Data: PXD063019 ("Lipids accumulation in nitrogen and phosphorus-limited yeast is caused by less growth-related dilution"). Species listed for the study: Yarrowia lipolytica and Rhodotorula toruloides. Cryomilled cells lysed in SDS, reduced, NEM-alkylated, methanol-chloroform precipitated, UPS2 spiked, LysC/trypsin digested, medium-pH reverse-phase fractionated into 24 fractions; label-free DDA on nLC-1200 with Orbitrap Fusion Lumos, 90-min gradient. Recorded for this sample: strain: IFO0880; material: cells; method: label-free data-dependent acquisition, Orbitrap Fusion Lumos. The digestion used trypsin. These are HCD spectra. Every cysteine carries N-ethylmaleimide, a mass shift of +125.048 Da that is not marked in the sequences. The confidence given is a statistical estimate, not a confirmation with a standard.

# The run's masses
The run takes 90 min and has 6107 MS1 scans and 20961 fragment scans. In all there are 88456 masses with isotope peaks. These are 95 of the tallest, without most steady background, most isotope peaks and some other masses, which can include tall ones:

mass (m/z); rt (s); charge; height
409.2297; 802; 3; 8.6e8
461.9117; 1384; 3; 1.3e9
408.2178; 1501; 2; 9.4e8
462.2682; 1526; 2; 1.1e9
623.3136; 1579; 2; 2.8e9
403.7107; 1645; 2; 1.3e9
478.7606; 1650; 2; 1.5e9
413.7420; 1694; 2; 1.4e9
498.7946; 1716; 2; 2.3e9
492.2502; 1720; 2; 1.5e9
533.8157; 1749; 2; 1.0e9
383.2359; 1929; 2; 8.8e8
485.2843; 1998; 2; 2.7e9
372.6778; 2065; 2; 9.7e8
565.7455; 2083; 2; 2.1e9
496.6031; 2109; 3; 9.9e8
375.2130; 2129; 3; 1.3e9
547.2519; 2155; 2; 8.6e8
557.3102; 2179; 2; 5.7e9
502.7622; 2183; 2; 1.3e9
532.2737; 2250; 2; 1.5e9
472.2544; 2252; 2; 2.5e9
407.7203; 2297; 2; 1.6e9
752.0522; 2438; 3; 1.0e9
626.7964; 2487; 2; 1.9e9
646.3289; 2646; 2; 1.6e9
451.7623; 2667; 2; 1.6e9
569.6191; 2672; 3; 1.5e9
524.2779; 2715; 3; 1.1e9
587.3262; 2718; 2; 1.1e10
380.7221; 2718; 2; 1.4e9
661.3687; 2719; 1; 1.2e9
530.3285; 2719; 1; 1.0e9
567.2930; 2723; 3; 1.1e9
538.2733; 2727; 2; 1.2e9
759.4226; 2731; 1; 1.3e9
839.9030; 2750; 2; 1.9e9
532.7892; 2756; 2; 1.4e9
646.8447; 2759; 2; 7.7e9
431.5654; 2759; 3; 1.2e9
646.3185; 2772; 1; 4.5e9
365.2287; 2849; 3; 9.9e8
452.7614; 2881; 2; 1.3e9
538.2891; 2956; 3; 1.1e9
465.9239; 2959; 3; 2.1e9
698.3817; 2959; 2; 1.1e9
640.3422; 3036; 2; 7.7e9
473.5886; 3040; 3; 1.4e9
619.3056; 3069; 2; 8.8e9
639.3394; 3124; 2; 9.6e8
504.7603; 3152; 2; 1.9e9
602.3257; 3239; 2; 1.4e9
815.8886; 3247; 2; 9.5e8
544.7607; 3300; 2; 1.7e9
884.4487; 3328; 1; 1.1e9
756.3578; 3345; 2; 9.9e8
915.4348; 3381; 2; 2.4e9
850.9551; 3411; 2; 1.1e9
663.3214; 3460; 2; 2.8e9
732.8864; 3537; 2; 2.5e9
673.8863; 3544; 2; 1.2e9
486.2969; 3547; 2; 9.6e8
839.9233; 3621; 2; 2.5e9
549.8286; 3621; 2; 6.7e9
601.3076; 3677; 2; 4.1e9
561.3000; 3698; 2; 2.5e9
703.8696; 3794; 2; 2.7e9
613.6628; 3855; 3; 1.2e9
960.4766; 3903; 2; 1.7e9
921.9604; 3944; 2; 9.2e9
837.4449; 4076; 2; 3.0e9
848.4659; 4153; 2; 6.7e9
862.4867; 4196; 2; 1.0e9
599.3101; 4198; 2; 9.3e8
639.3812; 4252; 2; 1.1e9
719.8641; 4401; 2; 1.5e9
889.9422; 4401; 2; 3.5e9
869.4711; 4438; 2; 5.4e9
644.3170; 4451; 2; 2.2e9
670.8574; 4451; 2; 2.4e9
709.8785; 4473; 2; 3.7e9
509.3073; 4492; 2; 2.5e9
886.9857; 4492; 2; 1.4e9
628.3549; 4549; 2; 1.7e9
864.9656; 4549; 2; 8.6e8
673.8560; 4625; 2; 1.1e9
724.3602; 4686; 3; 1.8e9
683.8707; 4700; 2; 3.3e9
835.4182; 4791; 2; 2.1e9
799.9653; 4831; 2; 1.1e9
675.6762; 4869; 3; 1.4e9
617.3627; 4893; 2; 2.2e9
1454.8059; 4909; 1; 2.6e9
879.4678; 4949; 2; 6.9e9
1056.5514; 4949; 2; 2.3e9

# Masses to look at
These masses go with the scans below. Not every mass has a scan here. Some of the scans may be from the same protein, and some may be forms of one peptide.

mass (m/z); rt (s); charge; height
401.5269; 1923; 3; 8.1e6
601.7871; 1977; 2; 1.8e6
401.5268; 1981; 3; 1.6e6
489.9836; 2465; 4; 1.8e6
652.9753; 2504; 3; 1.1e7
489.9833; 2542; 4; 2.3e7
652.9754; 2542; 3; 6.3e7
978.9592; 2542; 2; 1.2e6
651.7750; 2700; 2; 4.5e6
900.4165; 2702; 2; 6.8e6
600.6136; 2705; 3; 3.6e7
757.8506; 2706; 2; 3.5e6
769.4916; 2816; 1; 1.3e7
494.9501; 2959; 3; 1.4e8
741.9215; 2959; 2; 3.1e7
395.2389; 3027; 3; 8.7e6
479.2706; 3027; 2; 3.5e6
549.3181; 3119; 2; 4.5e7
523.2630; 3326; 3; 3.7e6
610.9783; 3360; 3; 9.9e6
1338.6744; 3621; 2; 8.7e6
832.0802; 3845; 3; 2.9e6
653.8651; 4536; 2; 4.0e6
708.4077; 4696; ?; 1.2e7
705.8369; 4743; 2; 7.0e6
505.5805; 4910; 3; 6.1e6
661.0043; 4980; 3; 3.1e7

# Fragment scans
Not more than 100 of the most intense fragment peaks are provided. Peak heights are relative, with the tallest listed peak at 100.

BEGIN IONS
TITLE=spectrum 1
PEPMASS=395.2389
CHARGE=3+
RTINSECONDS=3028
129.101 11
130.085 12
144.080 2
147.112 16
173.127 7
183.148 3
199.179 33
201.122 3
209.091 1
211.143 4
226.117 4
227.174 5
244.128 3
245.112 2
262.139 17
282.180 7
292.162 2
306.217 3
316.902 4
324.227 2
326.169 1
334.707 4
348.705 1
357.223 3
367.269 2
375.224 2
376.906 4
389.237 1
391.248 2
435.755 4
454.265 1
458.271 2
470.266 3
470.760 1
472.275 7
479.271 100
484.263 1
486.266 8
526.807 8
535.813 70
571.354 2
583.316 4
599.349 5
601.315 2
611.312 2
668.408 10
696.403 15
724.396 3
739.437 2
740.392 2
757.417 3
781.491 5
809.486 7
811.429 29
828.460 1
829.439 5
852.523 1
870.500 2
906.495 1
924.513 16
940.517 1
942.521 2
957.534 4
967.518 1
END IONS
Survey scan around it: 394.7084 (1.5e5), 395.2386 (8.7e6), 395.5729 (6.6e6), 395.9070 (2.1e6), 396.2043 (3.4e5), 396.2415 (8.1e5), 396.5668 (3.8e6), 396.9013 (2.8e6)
Fragment matches: 479.271: y8 2+, 535.813: y9 2+, 199.179: a2, 262.139: y2, 147.112: y1, 130.085: y1-NH3, 129.101: y1-H2O, 486.266: internal-SLRE, 526.807: y9-H2O 2+, 809.486: b7, 472.275: y4, 173.127: internal-LS-CO, 227.174: b2, 781.491: a7, 211.143: internal-PL, 435.755: y7 2+, 957.534: y8, 357.223: internal-SLR, 244.128: y2-H2O, 201.122: internal-LS, 183.148: internal-PL-CO, 757.417: y6, 470.266: y8-H2O 2+, 870.500: y7, 245.112: y2-NH3, 740.392: y6-NH3, 375.224: y3, 601.315: y5, 389.237: p-H2O 3+, 326.169: internal-PLD, 454.265: y4-H2O, 470.760: y8-NH3 2+
Best candidate: LLSLREPLDK, probability 0.99

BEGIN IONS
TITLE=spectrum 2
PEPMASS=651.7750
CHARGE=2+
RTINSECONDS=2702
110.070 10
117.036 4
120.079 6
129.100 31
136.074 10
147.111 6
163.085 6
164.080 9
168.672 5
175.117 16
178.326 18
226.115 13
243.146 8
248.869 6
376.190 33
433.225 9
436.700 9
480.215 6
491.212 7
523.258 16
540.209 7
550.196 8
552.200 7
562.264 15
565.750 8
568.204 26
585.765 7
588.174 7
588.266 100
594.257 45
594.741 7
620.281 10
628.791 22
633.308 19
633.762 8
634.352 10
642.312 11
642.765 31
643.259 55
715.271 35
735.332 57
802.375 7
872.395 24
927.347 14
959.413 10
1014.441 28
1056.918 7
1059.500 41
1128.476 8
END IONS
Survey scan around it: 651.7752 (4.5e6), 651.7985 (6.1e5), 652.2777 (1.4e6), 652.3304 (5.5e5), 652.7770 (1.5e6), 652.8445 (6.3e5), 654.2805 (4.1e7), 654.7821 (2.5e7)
Fragment matches: 588.266: y5, 735.332: y6, 643.259: p-NH3 2+, 594.257: y11 2+, 715.271: b7, 376.190: y3, 642.765: p-H2O 2+, 568.204: b6, 872.395: y7, 175.117: y1, 927.347: b9, 959.413: y8, 110.070: immonium H, 436.700: y7 2+, 565.750: y10 2+, 550.196: b6-H2O, 491.212: y4, 540.209: a6, 120.079: immonium F, 480.215: y8 2+
Best candidate: DGGNSHFPDSNR, probability 0.99

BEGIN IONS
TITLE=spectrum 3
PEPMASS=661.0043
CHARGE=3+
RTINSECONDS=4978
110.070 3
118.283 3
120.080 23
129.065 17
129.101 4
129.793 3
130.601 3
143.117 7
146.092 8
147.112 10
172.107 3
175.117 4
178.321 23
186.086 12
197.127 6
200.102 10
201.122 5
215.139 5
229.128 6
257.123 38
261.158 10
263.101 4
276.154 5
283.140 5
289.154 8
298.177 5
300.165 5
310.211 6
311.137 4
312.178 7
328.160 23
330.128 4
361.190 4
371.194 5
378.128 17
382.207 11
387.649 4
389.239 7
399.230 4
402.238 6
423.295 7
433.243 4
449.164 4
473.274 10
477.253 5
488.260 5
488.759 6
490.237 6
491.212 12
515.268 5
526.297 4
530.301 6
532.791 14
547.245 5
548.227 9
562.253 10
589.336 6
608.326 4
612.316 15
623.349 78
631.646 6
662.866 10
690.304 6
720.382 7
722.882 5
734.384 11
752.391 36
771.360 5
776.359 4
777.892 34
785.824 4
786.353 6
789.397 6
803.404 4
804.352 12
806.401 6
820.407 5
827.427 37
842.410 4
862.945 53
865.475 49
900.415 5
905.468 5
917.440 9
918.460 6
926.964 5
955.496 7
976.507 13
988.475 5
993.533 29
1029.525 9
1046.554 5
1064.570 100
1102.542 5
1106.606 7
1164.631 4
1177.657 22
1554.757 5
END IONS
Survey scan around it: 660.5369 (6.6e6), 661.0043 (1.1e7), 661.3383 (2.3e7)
Fragment matches: 1064.570: y9, 623.349: y5, 862.945: y15 2+, 865.475: y7, 257.123: b3, 827.427: y14 2+, 752.391: y6, 777.892: y13 2+, 993.533: y8, 120.080: immonium F, 328.160: b4, 1177.657: y10, 378.128: internal-DDF, 129.065: b2, 532.791: y9 2+, 976.507: y8-NH3, 186.086: internal-GQ, 491.212: internal-DDFI, 804.352: b8, 734.384: y6-H2O, 200.102: internal-QA, 261.158: internal-FI, 662.866: y11 2+, 147.112: y1, 917.440: b9, 389.239: y3, 720.382: y12 2+, 312.178: y5 2+, 955.496: y17 2+, 229.128: a3, 488.759: y8-NH3 2+, 918.460: y16-NH3 2+, 589.336: y10 2+, 488.260: y8-H2O 2+, 1554.757: y13, 926.964: y16 2+, 371.194: internal-QLE, 300.165: a4, 1046.554: y9-H2O, 276.154: y2, 988.475: b10, 900.415: b9-NH3, 433.243: y7 2+, 311.137: b4-NH3, 330.128: internal-VDD, 129.101: y1-H2O, 776.359: a8, 263.101: internal-DF, 526.297: y4, 172.107: internal-QA-CO, 110.070: immonium H
Best candidate: AGQAVDDFIAQLEPHLEK, probability 0.99

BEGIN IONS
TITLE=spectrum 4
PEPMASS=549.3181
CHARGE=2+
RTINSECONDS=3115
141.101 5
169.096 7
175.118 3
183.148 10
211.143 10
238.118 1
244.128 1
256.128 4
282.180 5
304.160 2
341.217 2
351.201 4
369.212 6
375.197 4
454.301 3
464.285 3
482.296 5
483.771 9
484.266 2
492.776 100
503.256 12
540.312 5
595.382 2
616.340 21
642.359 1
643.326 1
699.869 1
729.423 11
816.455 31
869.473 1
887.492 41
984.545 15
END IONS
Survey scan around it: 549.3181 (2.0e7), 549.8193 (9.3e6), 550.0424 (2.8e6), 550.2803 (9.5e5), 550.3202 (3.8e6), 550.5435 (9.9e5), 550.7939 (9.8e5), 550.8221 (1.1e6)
Fragment matches: 492.776: y9 2+, 887.492: y8, 816.455: y7, 616.340: y5, 984.545: y9, 503.256: y4, 729.423: y6, 183.148: a2, 211.143: b2, 483.771: y9-H2O 2+, 169.096: internal-PA, 369.212: b4, 482.296: b5, 540.312: p-H2O 2+, 282.180: b3, 141.101: internal-PA-CO, 375.197: y3, 256.128: internal-PAS, 351.201: b4-H2O, 175.118: y1, 454.301: a5, 464.285: b5-H2O, 484.266: y9-NH3 2+, 341.217: a4, 304.160: y2, 595.382: b6, 238.118: internal-PAS-H2O, 869.473: y8-H2O
Best candidate: LPASLLQAQ[+0.9840]R, probability 0.99

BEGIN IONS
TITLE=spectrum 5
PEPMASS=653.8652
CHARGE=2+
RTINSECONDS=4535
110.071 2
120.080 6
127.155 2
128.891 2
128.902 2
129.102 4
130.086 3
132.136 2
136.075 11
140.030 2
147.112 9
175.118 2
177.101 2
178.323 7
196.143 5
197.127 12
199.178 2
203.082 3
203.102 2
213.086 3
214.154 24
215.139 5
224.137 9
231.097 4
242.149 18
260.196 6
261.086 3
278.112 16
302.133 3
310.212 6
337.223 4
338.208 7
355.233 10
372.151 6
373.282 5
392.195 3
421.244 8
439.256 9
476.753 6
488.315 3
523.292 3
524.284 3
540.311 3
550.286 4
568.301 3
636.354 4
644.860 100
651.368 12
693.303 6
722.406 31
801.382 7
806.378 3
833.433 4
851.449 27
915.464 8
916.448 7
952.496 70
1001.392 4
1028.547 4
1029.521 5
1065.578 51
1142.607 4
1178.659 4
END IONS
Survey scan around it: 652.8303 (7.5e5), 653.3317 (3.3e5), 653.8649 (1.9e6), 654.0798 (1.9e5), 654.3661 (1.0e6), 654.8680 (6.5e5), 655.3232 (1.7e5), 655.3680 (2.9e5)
Fragment matches: 644.860: p-H2O 2+, 952.496: y8, 1065.578: y9, 722.406: y6, 851.449: y7, 214.154: a2, 242.149: b2, 197.127: internal-IT-H2O, 651.368: y5, 136.075: immonium Y, 355.233: b3, 439.256: b4-NH3, 147.112: y1, 224.137: b2-H2O, 916.448: b8-H2O, 338.208: b3-NH3, 260.196: y2, 476.753: y8 2+, 1029.521: b9-H2O, 373.282: y3, 215.139: internal-IT, 129.102: y1-H2O, 1142.607: b10-H2O, 337.223: b3-H2O, 231.097: internal-TE, 1178.659: y10, 833.433: y7-H2O, 130.086: y1-NH3, 302.133: internal-TEA, 568.301: b5-NH3, 524.284: y9-H2O 2+, 213.086: internal-TE-H2O, 203.102: internal-TE-CO
Best candidate: QLITEAYDILK, probability 0.99

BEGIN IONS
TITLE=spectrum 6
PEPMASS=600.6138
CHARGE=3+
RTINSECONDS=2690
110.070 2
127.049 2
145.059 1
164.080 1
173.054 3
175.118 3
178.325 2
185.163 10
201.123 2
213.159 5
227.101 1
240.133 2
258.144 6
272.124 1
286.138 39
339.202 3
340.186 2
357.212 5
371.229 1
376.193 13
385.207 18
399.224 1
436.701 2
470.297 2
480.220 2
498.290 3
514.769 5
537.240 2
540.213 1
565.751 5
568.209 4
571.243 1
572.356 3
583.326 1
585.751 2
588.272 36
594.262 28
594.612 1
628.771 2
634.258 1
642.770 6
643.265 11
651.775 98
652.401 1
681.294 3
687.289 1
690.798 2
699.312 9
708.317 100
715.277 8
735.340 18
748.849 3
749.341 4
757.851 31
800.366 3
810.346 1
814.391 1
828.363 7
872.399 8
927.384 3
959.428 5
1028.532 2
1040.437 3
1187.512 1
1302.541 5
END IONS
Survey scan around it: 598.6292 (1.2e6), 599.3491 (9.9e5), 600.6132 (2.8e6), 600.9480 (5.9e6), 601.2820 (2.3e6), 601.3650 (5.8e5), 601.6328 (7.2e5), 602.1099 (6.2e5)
Compared with scan 2, this peptide measures about 497.28 Da heavier. Shared peaks include scan 2's y5, y6, y7, y7 2+, y8, y8 2+, y10 2+ and y11 2+.
Fragment matches: 708.317: y13 2+, 651.775: y12 2+, 286.138: b3, 588.272: y5, 757.851: y14 2+, 594.262: y11 2+, 385.207: b4, 735.340: y6, 376.193: y3, 643.265: y12-NH3 2+, 185.163: internal-IV-CO, 699.312: y13-H2O 2+, 872.399: y7, 642.770: y12-H2O 2+, 258.144: a3, 357.212: a4, 1302.541: y12, 565.751: y10 2+, 213.159: internal-IV, 959.428: y8, 749.341: y14-NH3 2+, 175.118: y1, 498.290: b5, 748.849: y14-H2O 2+, 173.054: b2, 436.701: y7 2+, 470.297: a5, 537.240: y9 2+, 110.070: immonium H, 480.220: y8 2+, 585.751: y11-NH3 2+, 814.391: y15 2+, 571.243: y5-NH3, 1187.512: y11, 145.059: a2, 594.612: p-H2O 3+
Best candidate: GDIVIDGGNSHFPDSNR, probability 0.99

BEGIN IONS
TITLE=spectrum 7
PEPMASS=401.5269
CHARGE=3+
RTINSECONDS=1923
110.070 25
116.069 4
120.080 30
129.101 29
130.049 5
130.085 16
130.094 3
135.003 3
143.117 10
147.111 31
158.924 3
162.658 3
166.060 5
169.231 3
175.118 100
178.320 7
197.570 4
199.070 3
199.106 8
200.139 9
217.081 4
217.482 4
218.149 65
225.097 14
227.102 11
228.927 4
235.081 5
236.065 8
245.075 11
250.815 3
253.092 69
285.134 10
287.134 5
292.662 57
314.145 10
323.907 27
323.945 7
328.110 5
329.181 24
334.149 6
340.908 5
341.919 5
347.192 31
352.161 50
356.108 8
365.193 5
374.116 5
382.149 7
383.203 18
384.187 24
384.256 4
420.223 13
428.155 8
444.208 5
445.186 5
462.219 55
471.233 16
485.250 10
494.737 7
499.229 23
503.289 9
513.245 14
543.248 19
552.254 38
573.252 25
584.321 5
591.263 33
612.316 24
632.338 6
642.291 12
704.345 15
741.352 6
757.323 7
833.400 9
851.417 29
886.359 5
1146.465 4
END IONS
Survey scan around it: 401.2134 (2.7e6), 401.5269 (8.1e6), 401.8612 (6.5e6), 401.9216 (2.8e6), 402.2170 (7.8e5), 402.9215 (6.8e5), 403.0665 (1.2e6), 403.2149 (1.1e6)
Fragment matches: 253.092: internal-DH, 218.149: y2, 462.219: y4, 352.161: b3, 552.254: y9 2+, 591.263: y5, 347.192: y3, 147.111: y1, 120.080: immonium F, 129.101: y1-H2O, 851.417: y7, 110.070: immonium H, 573.252: y5-H2O, 329.181: y3-H2O, 612.316: b5, 499.229: b4, 543.248: y9-H2O 2+, 130.085: y1-NH3, 471.233: a4, 704.345: y6, 225.097: internal-DH-CO, 513.245: internal-DHFL, 245.075: internal-EN[+0.9840], 285.134: internal-HF, 833.400: y7-H2O, 200.139: y2-H2O, 356.108: internal-EN[+0.9840]E-H2O, 494.737: y8 2+, 741.352: b6, 334.149: b3-H2O, 445.186: y4-NH3, 584.321: a5, 374.116: internal-EN[+0.9840]E, 444.208: y4-H2O, 287.134: y5-H2O 2+, 217.081: internal-EN[+0.9840]-CO
Best candidate: VDHFLEN[+0.9840]EAK, probability 0.99

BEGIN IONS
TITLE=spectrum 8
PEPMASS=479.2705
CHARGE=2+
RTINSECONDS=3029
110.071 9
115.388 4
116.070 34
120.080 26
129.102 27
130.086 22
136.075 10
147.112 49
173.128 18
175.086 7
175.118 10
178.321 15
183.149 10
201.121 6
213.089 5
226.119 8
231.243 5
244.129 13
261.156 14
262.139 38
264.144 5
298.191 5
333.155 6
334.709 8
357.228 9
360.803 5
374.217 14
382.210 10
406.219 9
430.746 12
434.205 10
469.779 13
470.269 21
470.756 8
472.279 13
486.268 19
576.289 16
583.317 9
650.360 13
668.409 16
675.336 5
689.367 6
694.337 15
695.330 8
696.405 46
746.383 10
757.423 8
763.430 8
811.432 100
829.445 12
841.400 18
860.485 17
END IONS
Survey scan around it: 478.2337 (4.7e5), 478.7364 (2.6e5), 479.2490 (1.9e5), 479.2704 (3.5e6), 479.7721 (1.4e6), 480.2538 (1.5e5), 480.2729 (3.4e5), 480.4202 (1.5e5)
Compared with scan 1, the neutral mass is about 226.17 Da lighter. The two peak together, so the shorter may have broken off the longer in the ion source. Shared peaks include scan 1's y1, y2, y4 and y6. Shifted by that mass: that scan's b7 to 583.317 (b5 here).
Fragment matches: 811.432: b7, 147.112: y1, 696.405: b6, 262.139: y2, 129.102: y1-H2O, 130.086: y1-NH3, 470.269: p-H2O 2+, 486.268: b4, 173.128: a2, 668.409: a6, 472.279: y4, 244.129: y2-H2O, 406.219: b7 2+, 583.317: b5, 357.228: b3, 470.756: p-NH3 2+, 757.423: y6, 201.121: b2
Best candidate: SLREPLDK, probability 0.99

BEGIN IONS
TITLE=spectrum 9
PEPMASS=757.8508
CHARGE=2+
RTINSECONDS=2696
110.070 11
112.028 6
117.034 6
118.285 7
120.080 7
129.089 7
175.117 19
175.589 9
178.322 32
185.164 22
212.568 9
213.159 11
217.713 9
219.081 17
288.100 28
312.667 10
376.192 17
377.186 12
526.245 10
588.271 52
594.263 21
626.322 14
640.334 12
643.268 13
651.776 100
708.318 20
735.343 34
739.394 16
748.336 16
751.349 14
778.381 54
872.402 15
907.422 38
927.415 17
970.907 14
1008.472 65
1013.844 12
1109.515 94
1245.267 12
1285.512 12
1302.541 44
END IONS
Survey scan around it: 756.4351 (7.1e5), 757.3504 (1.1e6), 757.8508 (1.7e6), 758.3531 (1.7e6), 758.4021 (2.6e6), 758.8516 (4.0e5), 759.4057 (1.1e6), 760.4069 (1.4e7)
Against scan 2, the neutral mass is about 212.15 Da heavier. The peaks in common include that scan's y1, y3, y5, y6, y7 and y11 2+.
Fragment matches: 651.776: y12 2+, 588.271: y5, 1302.541: y12, 735.343: y6, 185.164: a2, 594.263: y11 2+, 708.318: y13 2+, 175.117: y1, 376.192: y3, 872.402: y7, 643.268: y12-NH3 2+, 1285.512: y12-NH3, 213.159: b2, 110.070: immonium H, 120.080: immonium F
Best candidate: VIDGGNSHFPDSNR, probability 0.99

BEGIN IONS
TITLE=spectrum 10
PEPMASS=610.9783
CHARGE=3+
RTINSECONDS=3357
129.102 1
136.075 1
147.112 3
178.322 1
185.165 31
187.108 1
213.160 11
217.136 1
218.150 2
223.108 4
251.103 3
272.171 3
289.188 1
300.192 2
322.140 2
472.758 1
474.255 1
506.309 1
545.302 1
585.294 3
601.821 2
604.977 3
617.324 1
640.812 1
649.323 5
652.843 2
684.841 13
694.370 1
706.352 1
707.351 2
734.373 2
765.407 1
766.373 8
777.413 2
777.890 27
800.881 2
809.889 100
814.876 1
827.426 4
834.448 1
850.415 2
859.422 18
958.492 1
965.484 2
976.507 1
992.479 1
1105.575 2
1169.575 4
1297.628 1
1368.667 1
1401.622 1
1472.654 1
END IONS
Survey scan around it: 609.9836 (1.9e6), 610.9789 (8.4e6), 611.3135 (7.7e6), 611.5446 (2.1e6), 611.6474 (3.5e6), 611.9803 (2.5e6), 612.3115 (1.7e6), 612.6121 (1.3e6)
Fragment matches: 809.889: y14 2+, 185.165: a2, 777.890: y14-CH4SO 2+, 859.422: y15 2+, 684.841: y12 2+, 213.160: b2, 766.373: y13 2+, 649.323: y11 2+, 223.108: internal-SY-CO, 1169.575: y10, 827.426: y15-CH4SO 2+, 251.103: internal-SY, 604.977: p-H2O 3+, 147.112: y1, 585.294: y10 2+, 1105.575: y10-CH4SO, 652.843: y12-CH4SO 2+, 800.881: y14-H2O 2+, 734.373: y13-CH4SO 2+, 218.150: y2, 850.415: y15-H2O 2+, 300.192: b3, 322.140: internal-SYA, 965.484: y8, 707.351: b12 2+, 129.102: y1-H2O, 136.075: immonium Y, 640.812: y11-NH3 2+, 834.448: y7, 617.324: y11-CH4SO 2+, 289.188: y3, 1297.628: y11, 1368.667: y12, 187.108: internal-VS
Best candidate: IVSYAQGFMLM[+15.9949]REAAK, probability 0.95

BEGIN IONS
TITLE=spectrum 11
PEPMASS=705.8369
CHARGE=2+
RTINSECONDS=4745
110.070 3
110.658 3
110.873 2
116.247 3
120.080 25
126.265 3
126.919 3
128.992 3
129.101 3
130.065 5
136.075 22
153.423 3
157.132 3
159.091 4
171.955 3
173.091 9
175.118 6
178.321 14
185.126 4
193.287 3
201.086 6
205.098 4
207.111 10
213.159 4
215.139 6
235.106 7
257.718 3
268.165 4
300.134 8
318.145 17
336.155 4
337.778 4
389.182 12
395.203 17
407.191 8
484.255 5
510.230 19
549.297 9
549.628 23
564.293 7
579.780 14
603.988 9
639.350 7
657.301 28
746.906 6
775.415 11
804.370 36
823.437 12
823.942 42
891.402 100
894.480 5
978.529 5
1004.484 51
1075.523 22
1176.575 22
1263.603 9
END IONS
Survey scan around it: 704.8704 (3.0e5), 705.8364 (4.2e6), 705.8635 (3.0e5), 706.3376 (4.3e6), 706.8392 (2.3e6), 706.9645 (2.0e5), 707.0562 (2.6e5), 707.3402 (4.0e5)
Fragment matches: 891.402: y7, 1004.484: y8, 804.370: y6, 657.301: y5, 120.080: immonium F, 136.075: immonium Y, 1075.523: y9, 1176.575: y10, 510.230: y4, 318.145: b3-H2O, 395.203: y3, 579.780: y10-H2O 2+, 389.182: b4-H2O, 207.111: a2, 1263.603: y11, 173.091: internal-TA, 407.191: b4, 235.106: b2, 175.118: y1, 336.155: b3, 185.126: internal-AL, 157.132: internal-AL-CO
Best candidate: FSTALSFFDGYR, probability 0.99

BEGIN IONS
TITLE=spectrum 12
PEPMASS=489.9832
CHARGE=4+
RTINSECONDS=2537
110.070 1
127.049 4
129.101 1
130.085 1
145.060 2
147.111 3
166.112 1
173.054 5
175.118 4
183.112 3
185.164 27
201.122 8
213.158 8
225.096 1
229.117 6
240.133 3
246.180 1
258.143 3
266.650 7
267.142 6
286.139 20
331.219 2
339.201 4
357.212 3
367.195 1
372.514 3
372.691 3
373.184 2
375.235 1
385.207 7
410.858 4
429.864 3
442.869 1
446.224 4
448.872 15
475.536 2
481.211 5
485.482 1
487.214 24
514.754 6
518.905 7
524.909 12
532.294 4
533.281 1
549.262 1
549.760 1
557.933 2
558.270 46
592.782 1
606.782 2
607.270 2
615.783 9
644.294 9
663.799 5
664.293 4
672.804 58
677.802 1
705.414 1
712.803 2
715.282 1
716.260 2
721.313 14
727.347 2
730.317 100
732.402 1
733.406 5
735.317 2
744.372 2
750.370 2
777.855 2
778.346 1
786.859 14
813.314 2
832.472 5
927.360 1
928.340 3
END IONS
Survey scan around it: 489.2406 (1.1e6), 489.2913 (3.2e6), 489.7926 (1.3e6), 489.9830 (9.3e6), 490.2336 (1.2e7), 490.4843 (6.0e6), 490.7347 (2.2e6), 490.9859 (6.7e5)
Against scan 6, the neutral mass is about 157.08 Da heavier. Recurring here: scan 6's b2, b3, b4 and y1. Moved by the same mass, divided by the ion's charge: that scan's y9 2+ to 615.783 (y10 2+ here), y10 2+ to 644.294 (y11 2+ here), y11 2+ to 672.804 (y12 2+ here), y12 2+ to 730.317 (y13 2+ here), y13 2+ to 786.859 (y14 2+ here).
Fragment matches: 730.317: y13 2+, 672.804: y12 2+, 558.270: y9 2+, 185.164: internal-IV-CO, 487.214: y13 3+, 286.139: b3, 448.872: y12 3+, 786.859: y14 2+, 721.313: y13-H2O 2+, 524.909: y14 3+, 615.783: y10 2+, 644.294: y11 2+, 213.158: internal-IV, 201.122: internal-DI-CO, 385.207: b4, 266.650: y4 2+, 229.117: internal-DI, 514.754: y8 2+, 663.799: y12-H2O 2+, 173.054: b2, 532.294: y4, 446.224: y7 2+, 664.293: y12-NH3 2+, 175.118: y1, 410.858: y10 3+, 429.864: y11 3+, 372.514: y9 3+, 372.691: y6 2+, 258.143: a3, 357.212: a4, 727.347: y6-NH3, 145.060: a2, 557.933: y15 3+, 331.219: y2, 777.855: y14-H2O 2+, 744.372: y6, 606.782: y10-H2O 2+, 778.346: y14-NH3 2+, 485.482: p-H2O 4+, 166.112: y2 2+, 110.070: immonium H, 549.760: y9-NH3 2+, 367.195: b4-H2O, 225.096: internal-SH, 549.262: y9-H2O 2+
Best candidate: GDIVIDGGN[+0.9840]SHFPDSNRR, probability 0.98

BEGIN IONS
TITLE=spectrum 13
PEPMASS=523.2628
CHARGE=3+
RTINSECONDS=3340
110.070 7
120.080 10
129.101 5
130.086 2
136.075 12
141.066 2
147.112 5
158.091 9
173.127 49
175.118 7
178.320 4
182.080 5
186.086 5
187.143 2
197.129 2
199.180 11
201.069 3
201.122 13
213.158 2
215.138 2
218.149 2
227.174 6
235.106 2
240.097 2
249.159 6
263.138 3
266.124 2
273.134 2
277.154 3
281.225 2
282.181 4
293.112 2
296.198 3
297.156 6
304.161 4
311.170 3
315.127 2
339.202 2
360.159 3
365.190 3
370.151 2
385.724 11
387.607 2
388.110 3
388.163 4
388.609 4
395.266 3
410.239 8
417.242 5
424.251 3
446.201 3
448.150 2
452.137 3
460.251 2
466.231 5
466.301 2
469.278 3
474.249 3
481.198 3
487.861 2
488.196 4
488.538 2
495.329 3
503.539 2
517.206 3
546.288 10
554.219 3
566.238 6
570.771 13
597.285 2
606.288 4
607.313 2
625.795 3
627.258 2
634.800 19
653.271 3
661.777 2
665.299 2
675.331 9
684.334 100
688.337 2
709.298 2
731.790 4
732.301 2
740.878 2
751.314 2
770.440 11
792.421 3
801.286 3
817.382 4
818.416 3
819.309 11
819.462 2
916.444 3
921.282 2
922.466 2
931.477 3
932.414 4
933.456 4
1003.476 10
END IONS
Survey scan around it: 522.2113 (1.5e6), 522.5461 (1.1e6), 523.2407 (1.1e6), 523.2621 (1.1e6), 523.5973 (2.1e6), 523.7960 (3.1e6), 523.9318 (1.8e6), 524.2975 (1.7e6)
Fragment matches: 684.334: y12 2+, 173.127: a2, 634.800: y11 2+, 570.771: y9 2+, 201.122: b2, 1003.476: y8, 675.331: y12-H2O 2+, 410.239: b5-H2O, 110.070: immonium H, 147.112: y1, 129.101: y1-H2O, 606.288: y10 2+, 282.181: b3-H2O, 817.382: y6, 916.444: y7, 625.795: y11-H2O 2+, 365.190: internal-VGAH, 446.201: y3, 339.202: b4-H2O, 266.124: internal-GAH, 218.149: y2, 213.158: internal-IV, 597.285: y10-H2O 2+, 740.878: y13 2+, 688.337: y5, 130.086: y1-NH3
Best candidate: SIVGAHSVEELCAK, probability 0.99

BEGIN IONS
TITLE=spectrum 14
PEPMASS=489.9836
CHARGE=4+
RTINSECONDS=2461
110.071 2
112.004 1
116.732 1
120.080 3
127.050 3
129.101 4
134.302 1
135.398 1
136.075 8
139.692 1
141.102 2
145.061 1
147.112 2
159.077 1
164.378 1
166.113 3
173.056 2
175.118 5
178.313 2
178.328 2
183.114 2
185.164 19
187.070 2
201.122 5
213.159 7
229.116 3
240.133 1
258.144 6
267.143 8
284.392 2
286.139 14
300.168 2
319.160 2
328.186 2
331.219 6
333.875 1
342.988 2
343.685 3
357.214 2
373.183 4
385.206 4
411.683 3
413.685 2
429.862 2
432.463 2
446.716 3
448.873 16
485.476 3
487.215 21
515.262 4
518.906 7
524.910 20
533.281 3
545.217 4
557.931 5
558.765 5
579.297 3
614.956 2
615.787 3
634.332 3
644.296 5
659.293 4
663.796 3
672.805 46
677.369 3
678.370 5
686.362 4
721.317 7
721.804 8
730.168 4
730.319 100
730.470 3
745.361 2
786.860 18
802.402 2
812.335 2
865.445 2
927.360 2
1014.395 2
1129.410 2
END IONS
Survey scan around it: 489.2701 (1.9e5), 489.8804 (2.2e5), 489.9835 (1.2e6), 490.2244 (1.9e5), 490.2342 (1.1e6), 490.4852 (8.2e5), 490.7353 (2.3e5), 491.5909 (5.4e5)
Same precursor as scan 12. A modification may sit on another residue here, which would move the fragments between the two sites. Shared peaks include that scan's y11 3+, y12 2+, y12 3+, y13 2+, y13 3+, y14 2+, y14 3+ and y15 3+.
Fragment matches: 730.319: y13 2+, 672.805: y12 2+, 487.215: y13 3+, 524.910: y14 3+, 185.164: internal-IV-CO, 786.860: y14 2+, 448.873: y12 3+, 286.139: b3, 721.804: y13-NH3 2+, 267.143: y4 2+, 213.159: internal-IV, 721.317: y13-H2O 2+, 331.219: y2, 258.144: a3, 557.931: y15 3+, 201.122: internal-DI-CO, 644.296: y11 2+, 175.118: y1, 558.765: y9 2+, 385.206: b4, 515.262: y4-H2O, 373.183: y6 2+, 229.116: internal-DI, 166.113: y2 2+, 663.796: y12-H2O 2+, 533.281: y4, 446.716: y7 2+, 120.080: immonium F, 615.787: y10 2+, 485.476: p-H2O 4+, 110.071: immonium H, 173.056: b2, 745.361: y6, 328.186: internal-DIV, 357.214: a4, 429.862: y11 3+, 145.061: a2
Best candidate: GDIVIDGGNSHFPDSN[+0.9840]RR, probability 0.99

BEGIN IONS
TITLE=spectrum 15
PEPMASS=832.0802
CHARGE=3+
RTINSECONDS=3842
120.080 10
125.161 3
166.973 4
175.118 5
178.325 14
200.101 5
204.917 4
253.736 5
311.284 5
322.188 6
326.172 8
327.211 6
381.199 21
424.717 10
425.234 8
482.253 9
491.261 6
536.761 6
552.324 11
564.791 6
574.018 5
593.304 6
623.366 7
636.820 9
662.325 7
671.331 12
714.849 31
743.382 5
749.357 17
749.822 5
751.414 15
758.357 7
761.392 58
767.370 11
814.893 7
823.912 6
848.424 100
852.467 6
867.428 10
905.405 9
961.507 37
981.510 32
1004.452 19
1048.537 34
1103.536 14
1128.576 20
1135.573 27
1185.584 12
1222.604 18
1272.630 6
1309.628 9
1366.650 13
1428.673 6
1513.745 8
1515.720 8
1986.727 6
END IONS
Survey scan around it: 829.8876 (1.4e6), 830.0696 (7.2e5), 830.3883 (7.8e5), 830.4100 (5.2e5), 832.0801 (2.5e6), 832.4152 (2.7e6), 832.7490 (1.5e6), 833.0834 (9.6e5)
Fragment matches: 848.424: y7, 761.392: y6, 961.507: y8, 1048.537: y9, 981.510: b9, 714.849: b14-H2O 2+, 1135.573: y10, 381.199: y6 2+, 1128.576: b10, 1222.604: y11, 751.414: b7, 1366.650: y13, 671.331: b13-H2O 2+, 1185.584: b11, 767.370: b15 2+, 552.324: b5, 867.428: b17 2+, 424.717: y7 2+, 120.080: immonium F, 1309.628: y12, 636.820: b12 2+, 482.253: b9-H2O 2+, 1513.745: y14, 1515.720: b15-H2O, 758.357: b15-H2O 2+, 814.893: b16-H2O 2+, 623.366: b6, 327.211: b3, 852.467: b8, 1272.630: b12, 593.304: b11 2+, 322.188: y2, 823.912: b16 2+, 564.791: b10 2+, 491.261: b9 2+, 1428.673: b14-H2O, 743.382: y6-H2O, 175.118: y1, 200.101: internal-QA
Best candidate: GRLPQAQTEFGSSSSISPQDVFR, probability 0.99

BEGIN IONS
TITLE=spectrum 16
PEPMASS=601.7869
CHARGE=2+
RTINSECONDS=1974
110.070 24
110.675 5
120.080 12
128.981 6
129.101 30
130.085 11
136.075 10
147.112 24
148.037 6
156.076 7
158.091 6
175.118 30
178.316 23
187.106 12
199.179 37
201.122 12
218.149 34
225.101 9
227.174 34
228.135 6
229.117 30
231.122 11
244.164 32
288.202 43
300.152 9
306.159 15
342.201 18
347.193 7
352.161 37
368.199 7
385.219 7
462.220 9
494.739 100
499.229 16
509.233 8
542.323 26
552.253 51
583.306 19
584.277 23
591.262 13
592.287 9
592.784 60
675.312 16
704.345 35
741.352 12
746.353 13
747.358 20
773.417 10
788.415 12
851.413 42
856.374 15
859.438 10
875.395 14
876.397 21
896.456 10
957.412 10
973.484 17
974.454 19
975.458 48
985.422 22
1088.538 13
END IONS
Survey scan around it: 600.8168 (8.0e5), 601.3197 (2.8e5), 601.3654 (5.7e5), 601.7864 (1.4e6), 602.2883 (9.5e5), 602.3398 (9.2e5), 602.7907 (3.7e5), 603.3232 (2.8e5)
Same neutral mass as scan 7, in a different charge state. The peaks in common include scan 7's y2, y3, y4, y5, y6, y7, y8 2+ and y9 2+.
Fragment matches: 494.739: y8 2+, 592.784: p-H2O 2+, 552.253: y9 2+, 851.413: y7, 352.161: b3, 704.345: y6, 218.149: y2, 129.101: y1-H2O, 147.112: y1, 110.070: immonium H, 985.422: b8, 499.229: b4, 856.374: b7, 591.262: y5, 741.352: b6, 120.080: immonium F, 201.122: y2-NH3, 187.106: a2, 130.085: y1-NH3, 462.220: y4, 347.193: y3
Best candidate: VDHFLEN[+0.9840]EAK, probability 0.99

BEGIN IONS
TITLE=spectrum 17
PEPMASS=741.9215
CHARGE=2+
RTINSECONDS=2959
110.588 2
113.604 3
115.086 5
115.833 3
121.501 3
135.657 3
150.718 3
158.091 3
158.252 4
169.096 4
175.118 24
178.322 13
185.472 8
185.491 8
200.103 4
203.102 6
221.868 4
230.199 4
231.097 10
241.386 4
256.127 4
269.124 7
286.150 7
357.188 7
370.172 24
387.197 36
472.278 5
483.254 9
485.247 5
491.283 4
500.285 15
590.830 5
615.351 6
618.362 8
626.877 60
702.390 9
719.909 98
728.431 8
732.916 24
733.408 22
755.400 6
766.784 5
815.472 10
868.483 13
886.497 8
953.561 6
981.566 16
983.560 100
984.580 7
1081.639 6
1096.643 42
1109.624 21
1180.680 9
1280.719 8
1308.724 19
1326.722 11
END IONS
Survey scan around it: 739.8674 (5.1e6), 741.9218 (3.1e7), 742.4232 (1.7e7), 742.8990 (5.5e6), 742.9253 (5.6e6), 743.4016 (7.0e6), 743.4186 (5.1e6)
Fragment matches: 983.560: y9, 626.877: y11 2+, 1096.643: y10, 387.197: b3, 732.916: p-H2O 2+, 370.172: b3-NH3, 175.118: y1, 733.408: p-NH3 2+, 1109.624: b10, 1308.724: b12, 981.566: b9, 500.285: b4, 868.483: b8, 815.472: y7, 231.097: b2, 483.254: b4-NH3, 1180.680: b11, 1280.719: a12, 618.362: y11-NH3 2+, 886.497: y8, 728.431: y6, 357.188: y3-NH3, 286.150: y2-NH3, 615.351: y5, 755.400: b7, 203.102: a2, 590.830: b11 2+, 485.247: y4-NH3, 256.127: internal-PAS, 491.283: b9 2+, 200.103: internal-QA, 169.096: internal-PA, 158.091: y1-NH3
Best candidate: TERLPASLLQAQR, probability 0.99

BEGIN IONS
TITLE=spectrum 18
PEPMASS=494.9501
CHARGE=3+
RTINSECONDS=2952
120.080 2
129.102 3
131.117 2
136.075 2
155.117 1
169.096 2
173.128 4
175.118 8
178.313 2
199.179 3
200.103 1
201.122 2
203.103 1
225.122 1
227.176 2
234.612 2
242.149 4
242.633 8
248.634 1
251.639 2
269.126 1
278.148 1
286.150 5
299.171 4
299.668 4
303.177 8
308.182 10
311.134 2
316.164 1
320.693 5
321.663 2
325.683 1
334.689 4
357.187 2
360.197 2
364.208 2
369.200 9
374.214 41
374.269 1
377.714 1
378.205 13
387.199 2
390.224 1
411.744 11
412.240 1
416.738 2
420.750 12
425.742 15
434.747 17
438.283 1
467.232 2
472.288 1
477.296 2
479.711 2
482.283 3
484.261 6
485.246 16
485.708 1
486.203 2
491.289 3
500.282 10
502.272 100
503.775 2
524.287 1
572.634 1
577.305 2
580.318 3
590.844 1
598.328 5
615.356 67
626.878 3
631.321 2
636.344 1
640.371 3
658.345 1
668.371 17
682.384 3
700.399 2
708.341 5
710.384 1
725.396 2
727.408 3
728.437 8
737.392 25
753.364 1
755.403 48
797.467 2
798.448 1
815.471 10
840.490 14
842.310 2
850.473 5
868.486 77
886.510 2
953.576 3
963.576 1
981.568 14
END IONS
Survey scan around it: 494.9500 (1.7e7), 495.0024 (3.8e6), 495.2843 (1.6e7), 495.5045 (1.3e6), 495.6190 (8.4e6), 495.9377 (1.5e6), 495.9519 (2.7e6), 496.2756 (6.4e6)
The same neutral mass as scan 17, in a different charge state and at about the same time. The peaks in common include scan 17's b9, b9 2+, y1, y5, y6, y7, y8 and y11 2+.
Fragment matches: 502.272: y4, 868.486: b8, 615.356: y5, 755.403: b7, 374.214: y3, 737.392: b7-H2O, 434.747: b8 2+, 668.371: b6, 485.246: y4-NH3, 425.742: b8-H2O 2+, 981.568: b9, 840.490: a8, 378.205: b7 2+, 308.182: y5 2+, 500.282: b4, 815.471: y7, 369.200: b7-H2O 2+, 303.177: y2, 175.118: y1, 728.437: y6, 484.261: y4-H2O, 850.473: b8-H2O, 286.150: y2-NH3, 598.328: y5-NH3, 242.149: internal-LQ, 299.171: b5 2+, 299.668: y5-NH3 2+, 173.128: internal-SL-CO, 334.689: b6 2+, 953.576: a9, 626.878: y11 2+, 199.179: internal-LL-CO, 491.289: b9 2+, 727.408: a7, 640.371: a6, 482.283: b9-H2O 2+, 387.199: b3, 251.639: y4 2+, 357.187: y3-NH3, 169.096: internal-PA, 886.510: y8, 201.122: internal-SL, 227.176: internal-LL, 797.467: y7-H2O, 798.448: y7-NH3, 325.683: b6-H2O 2+, 200.103: internal-QA, 438.283: internal-RLPA, 203.103: a2, 472.288: a4
Best candidate: TERLPASLLQAQR, probability 0.99

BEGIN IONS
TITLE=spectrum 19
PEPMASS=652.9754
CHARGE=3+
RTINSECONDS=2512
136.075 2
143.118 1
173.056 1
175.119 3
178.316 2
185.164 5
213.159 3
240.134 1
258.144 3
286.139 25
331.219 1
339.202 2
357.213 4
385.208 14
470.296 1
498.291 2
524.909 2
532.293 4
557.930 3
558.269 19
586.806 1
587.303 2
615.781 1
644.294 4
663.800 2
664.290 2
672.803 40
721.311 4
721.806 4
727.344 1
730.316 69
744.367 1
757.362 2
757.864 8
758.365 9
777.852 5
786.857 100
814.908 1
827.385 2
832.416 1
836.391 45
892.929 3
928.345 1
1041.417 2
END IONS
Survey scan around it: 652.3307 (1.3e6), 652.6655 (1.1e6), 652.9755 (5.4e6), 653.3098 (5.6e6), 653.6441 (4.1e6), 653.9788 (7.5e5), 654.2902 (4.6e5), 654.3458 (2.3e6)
Same neutral mass as scan 12, at another charge and at about the same time. The peaks in common include that scan's y6, y9 2+, y10 2+, y11 2+, y12 2+, y13 2+, y14 2+ and y15 3+.
Fragment matches: 786.857: y14 2+, 730.316: y13 2+, 836.391: y15 2+, 672.803: y12 2+, 286.139: b3, 558.269: y9 2+, 385.208: b4, 185.164: internal-IV-CO, 777.852: y14-H2O 2+, 532.293: y4, 721.806: y13-NH3 2+, 644.294: y11 2+, 721.311: y13-H2O 2+, 357.213: a4, 557.930: y15 3+, 258.144: a3, 892.929: y16 2+, 213.159: internal-IV, 175.119: y1, 827.385: y15-H2O 2+, 664.290: y12-NH3 2+, 498.291: b5, 663.800: y12-H2O 2+, 331.219: y2, 615.781: y10 2+, 727.344: y6-NH3, 744.367: y6, 470.296: a5, 173.056: b2
Best candidate: GDIVIDGGN[+0.9840]SHFPDSNRR, probability 0.99

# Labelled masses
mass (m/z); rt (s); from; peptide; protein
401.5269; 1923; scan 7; VDHFLEN[+0.9840]EAK; 6-phosphogluconate dehydrogenase, decarboxylating (A0A2T0A6H7)
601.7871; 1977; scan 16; VDHFLEN[+0.9840]EAK; 6-phosphogluconate dehydrogenase, decarboxylating (A0A2T0A6H7)
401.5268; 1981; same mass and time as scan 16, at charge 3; VDHFLEN[+0.9840]EAK; 6-phosphogluconate dehydrogenase, decarboxylating (A0A2T0A6H7)
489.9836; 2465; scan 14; GDIVIDGGNSHFPDSN[+0.9840]RR; 6-phosphogluconate dehydrogenase, decarboxylating (A0A2T0A6H7)
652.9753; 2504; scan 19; GDIVIDGGN[+0.9840]SHFPDSNRR; 6-phosphogluconate dehydrogenase, decarboxylating (A0A2T0A6H7)
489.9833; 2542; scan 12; GDIVIDGGN[+0.9840]SHFPDSNRR; 6-phosphogluconate dehydrogenase, decarboxylating (A0A2T0A6H7)
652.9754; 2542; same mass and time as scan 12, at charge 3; GDIVIDGGN[+0.9840]SHFPDSNRR; 6-phosphogluconate dehydrogenase, decarboxylating (A0A2T0A6H7)
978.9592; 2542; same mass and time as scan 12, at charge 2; GDIVIDGGN[+0.9840]SHFPDSNRR; 6-phosphogluconate dehydrogenase, decarboxylating (A0A2T0A6H7)
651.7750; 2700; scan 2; DGGNSHFPDSNR; 6-phosphogluconate dehydrogenase, decarboxylating (A0A2T0A6H7)
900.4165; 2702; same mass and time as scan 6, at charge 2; GDIVIDGGNSHFPDSNR; 6-phosphogluconate dehydrogenase, decarboxylating (A0A2T0A6H7)
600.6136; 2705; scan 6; GDIVIDGGNSHFPDSNR; 6-phosphogluconate dehydrogenase, decarboxylating (A0A2T0A6H7)
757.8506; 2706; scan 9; VIDGGNSHFPDSNR; 6-phosphogluconate dehydrogenase, decarboxylating (A0A2T0A6H7)
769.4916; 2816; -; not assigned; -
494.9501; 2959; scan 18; TERLPASLLQAQR; 6-phosphogluconate dehydrogenase, decarboxylating (A0A2T0A6H7)
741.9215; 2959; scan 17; TERLPASLLQAQR; 6-phosphogluconate dehydrogenase, decarboxylating (A0A2T0A6H7)
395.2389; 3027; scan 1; LLSLREPLDK; XPG I-region protein (A0A511K6U0)
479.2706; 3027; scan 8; SLREPLDK; XPG I-region protein (A0A511K6U0)
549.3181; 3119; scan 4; LPASLLQAQ[+0.9840]R; 6-phosphogluconate dehydrogenase, decarboxylating (A0A2T0A6H7)
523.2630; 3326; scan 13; SIVGAHSVEELCAK; 6-phosphogluconate dehydrogenase, decarboxylating (A0A2T0A6H7)
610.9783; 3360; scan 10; IVSYAQGFMLM[+15.9949]REAAK; 6-phosphogluconate dehydrogenase, decarboxylating (A0A2T0A6H7)
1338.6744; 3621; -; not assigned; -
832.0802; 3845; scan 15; GRLPQAQTEFGSSSSISPQDVFR; XPG I-region protein (A0A511K6U0)
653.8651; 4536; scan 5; QLITEAYDILK; 6-phosphogluconate dehydrogenase, decarboxylating (A0A2T0A6H7)
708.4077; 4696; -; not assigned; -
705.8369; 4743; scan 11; FSTALSFFDGYR; 6-phosphogluconate dehydrogenase, decarboxylating (A0A2T0A6H7)
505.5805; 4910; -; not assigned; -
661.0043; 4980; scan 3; AGQAVDDFIAQLEPHLEK; 6-phosphogluconate dehydrogenase, decarboxylating (A0A2T0A6H7)

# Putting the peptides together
- Scans 1, 8 and 15: 3 peptides of XPG I-region protein (Rt10032_c01g0079, A0A511K6U0). These scans cover residues 40-49 and 117-139 of its 782 residues.
- Scans 2, 3, 4, 5, 6, 7, 9, 10, 11, 12, 13, 14, 16, 17, 18 and 19: 12 peptides of 6-phosphogluconate dehydrogenase, decarboxylating (AAT19DRAFT_15167, A0A2T0A6H7). These scans cover residues 41-50, 53-66, 79-114, 197-207, 333-348 and 424-448 of its 491 residues.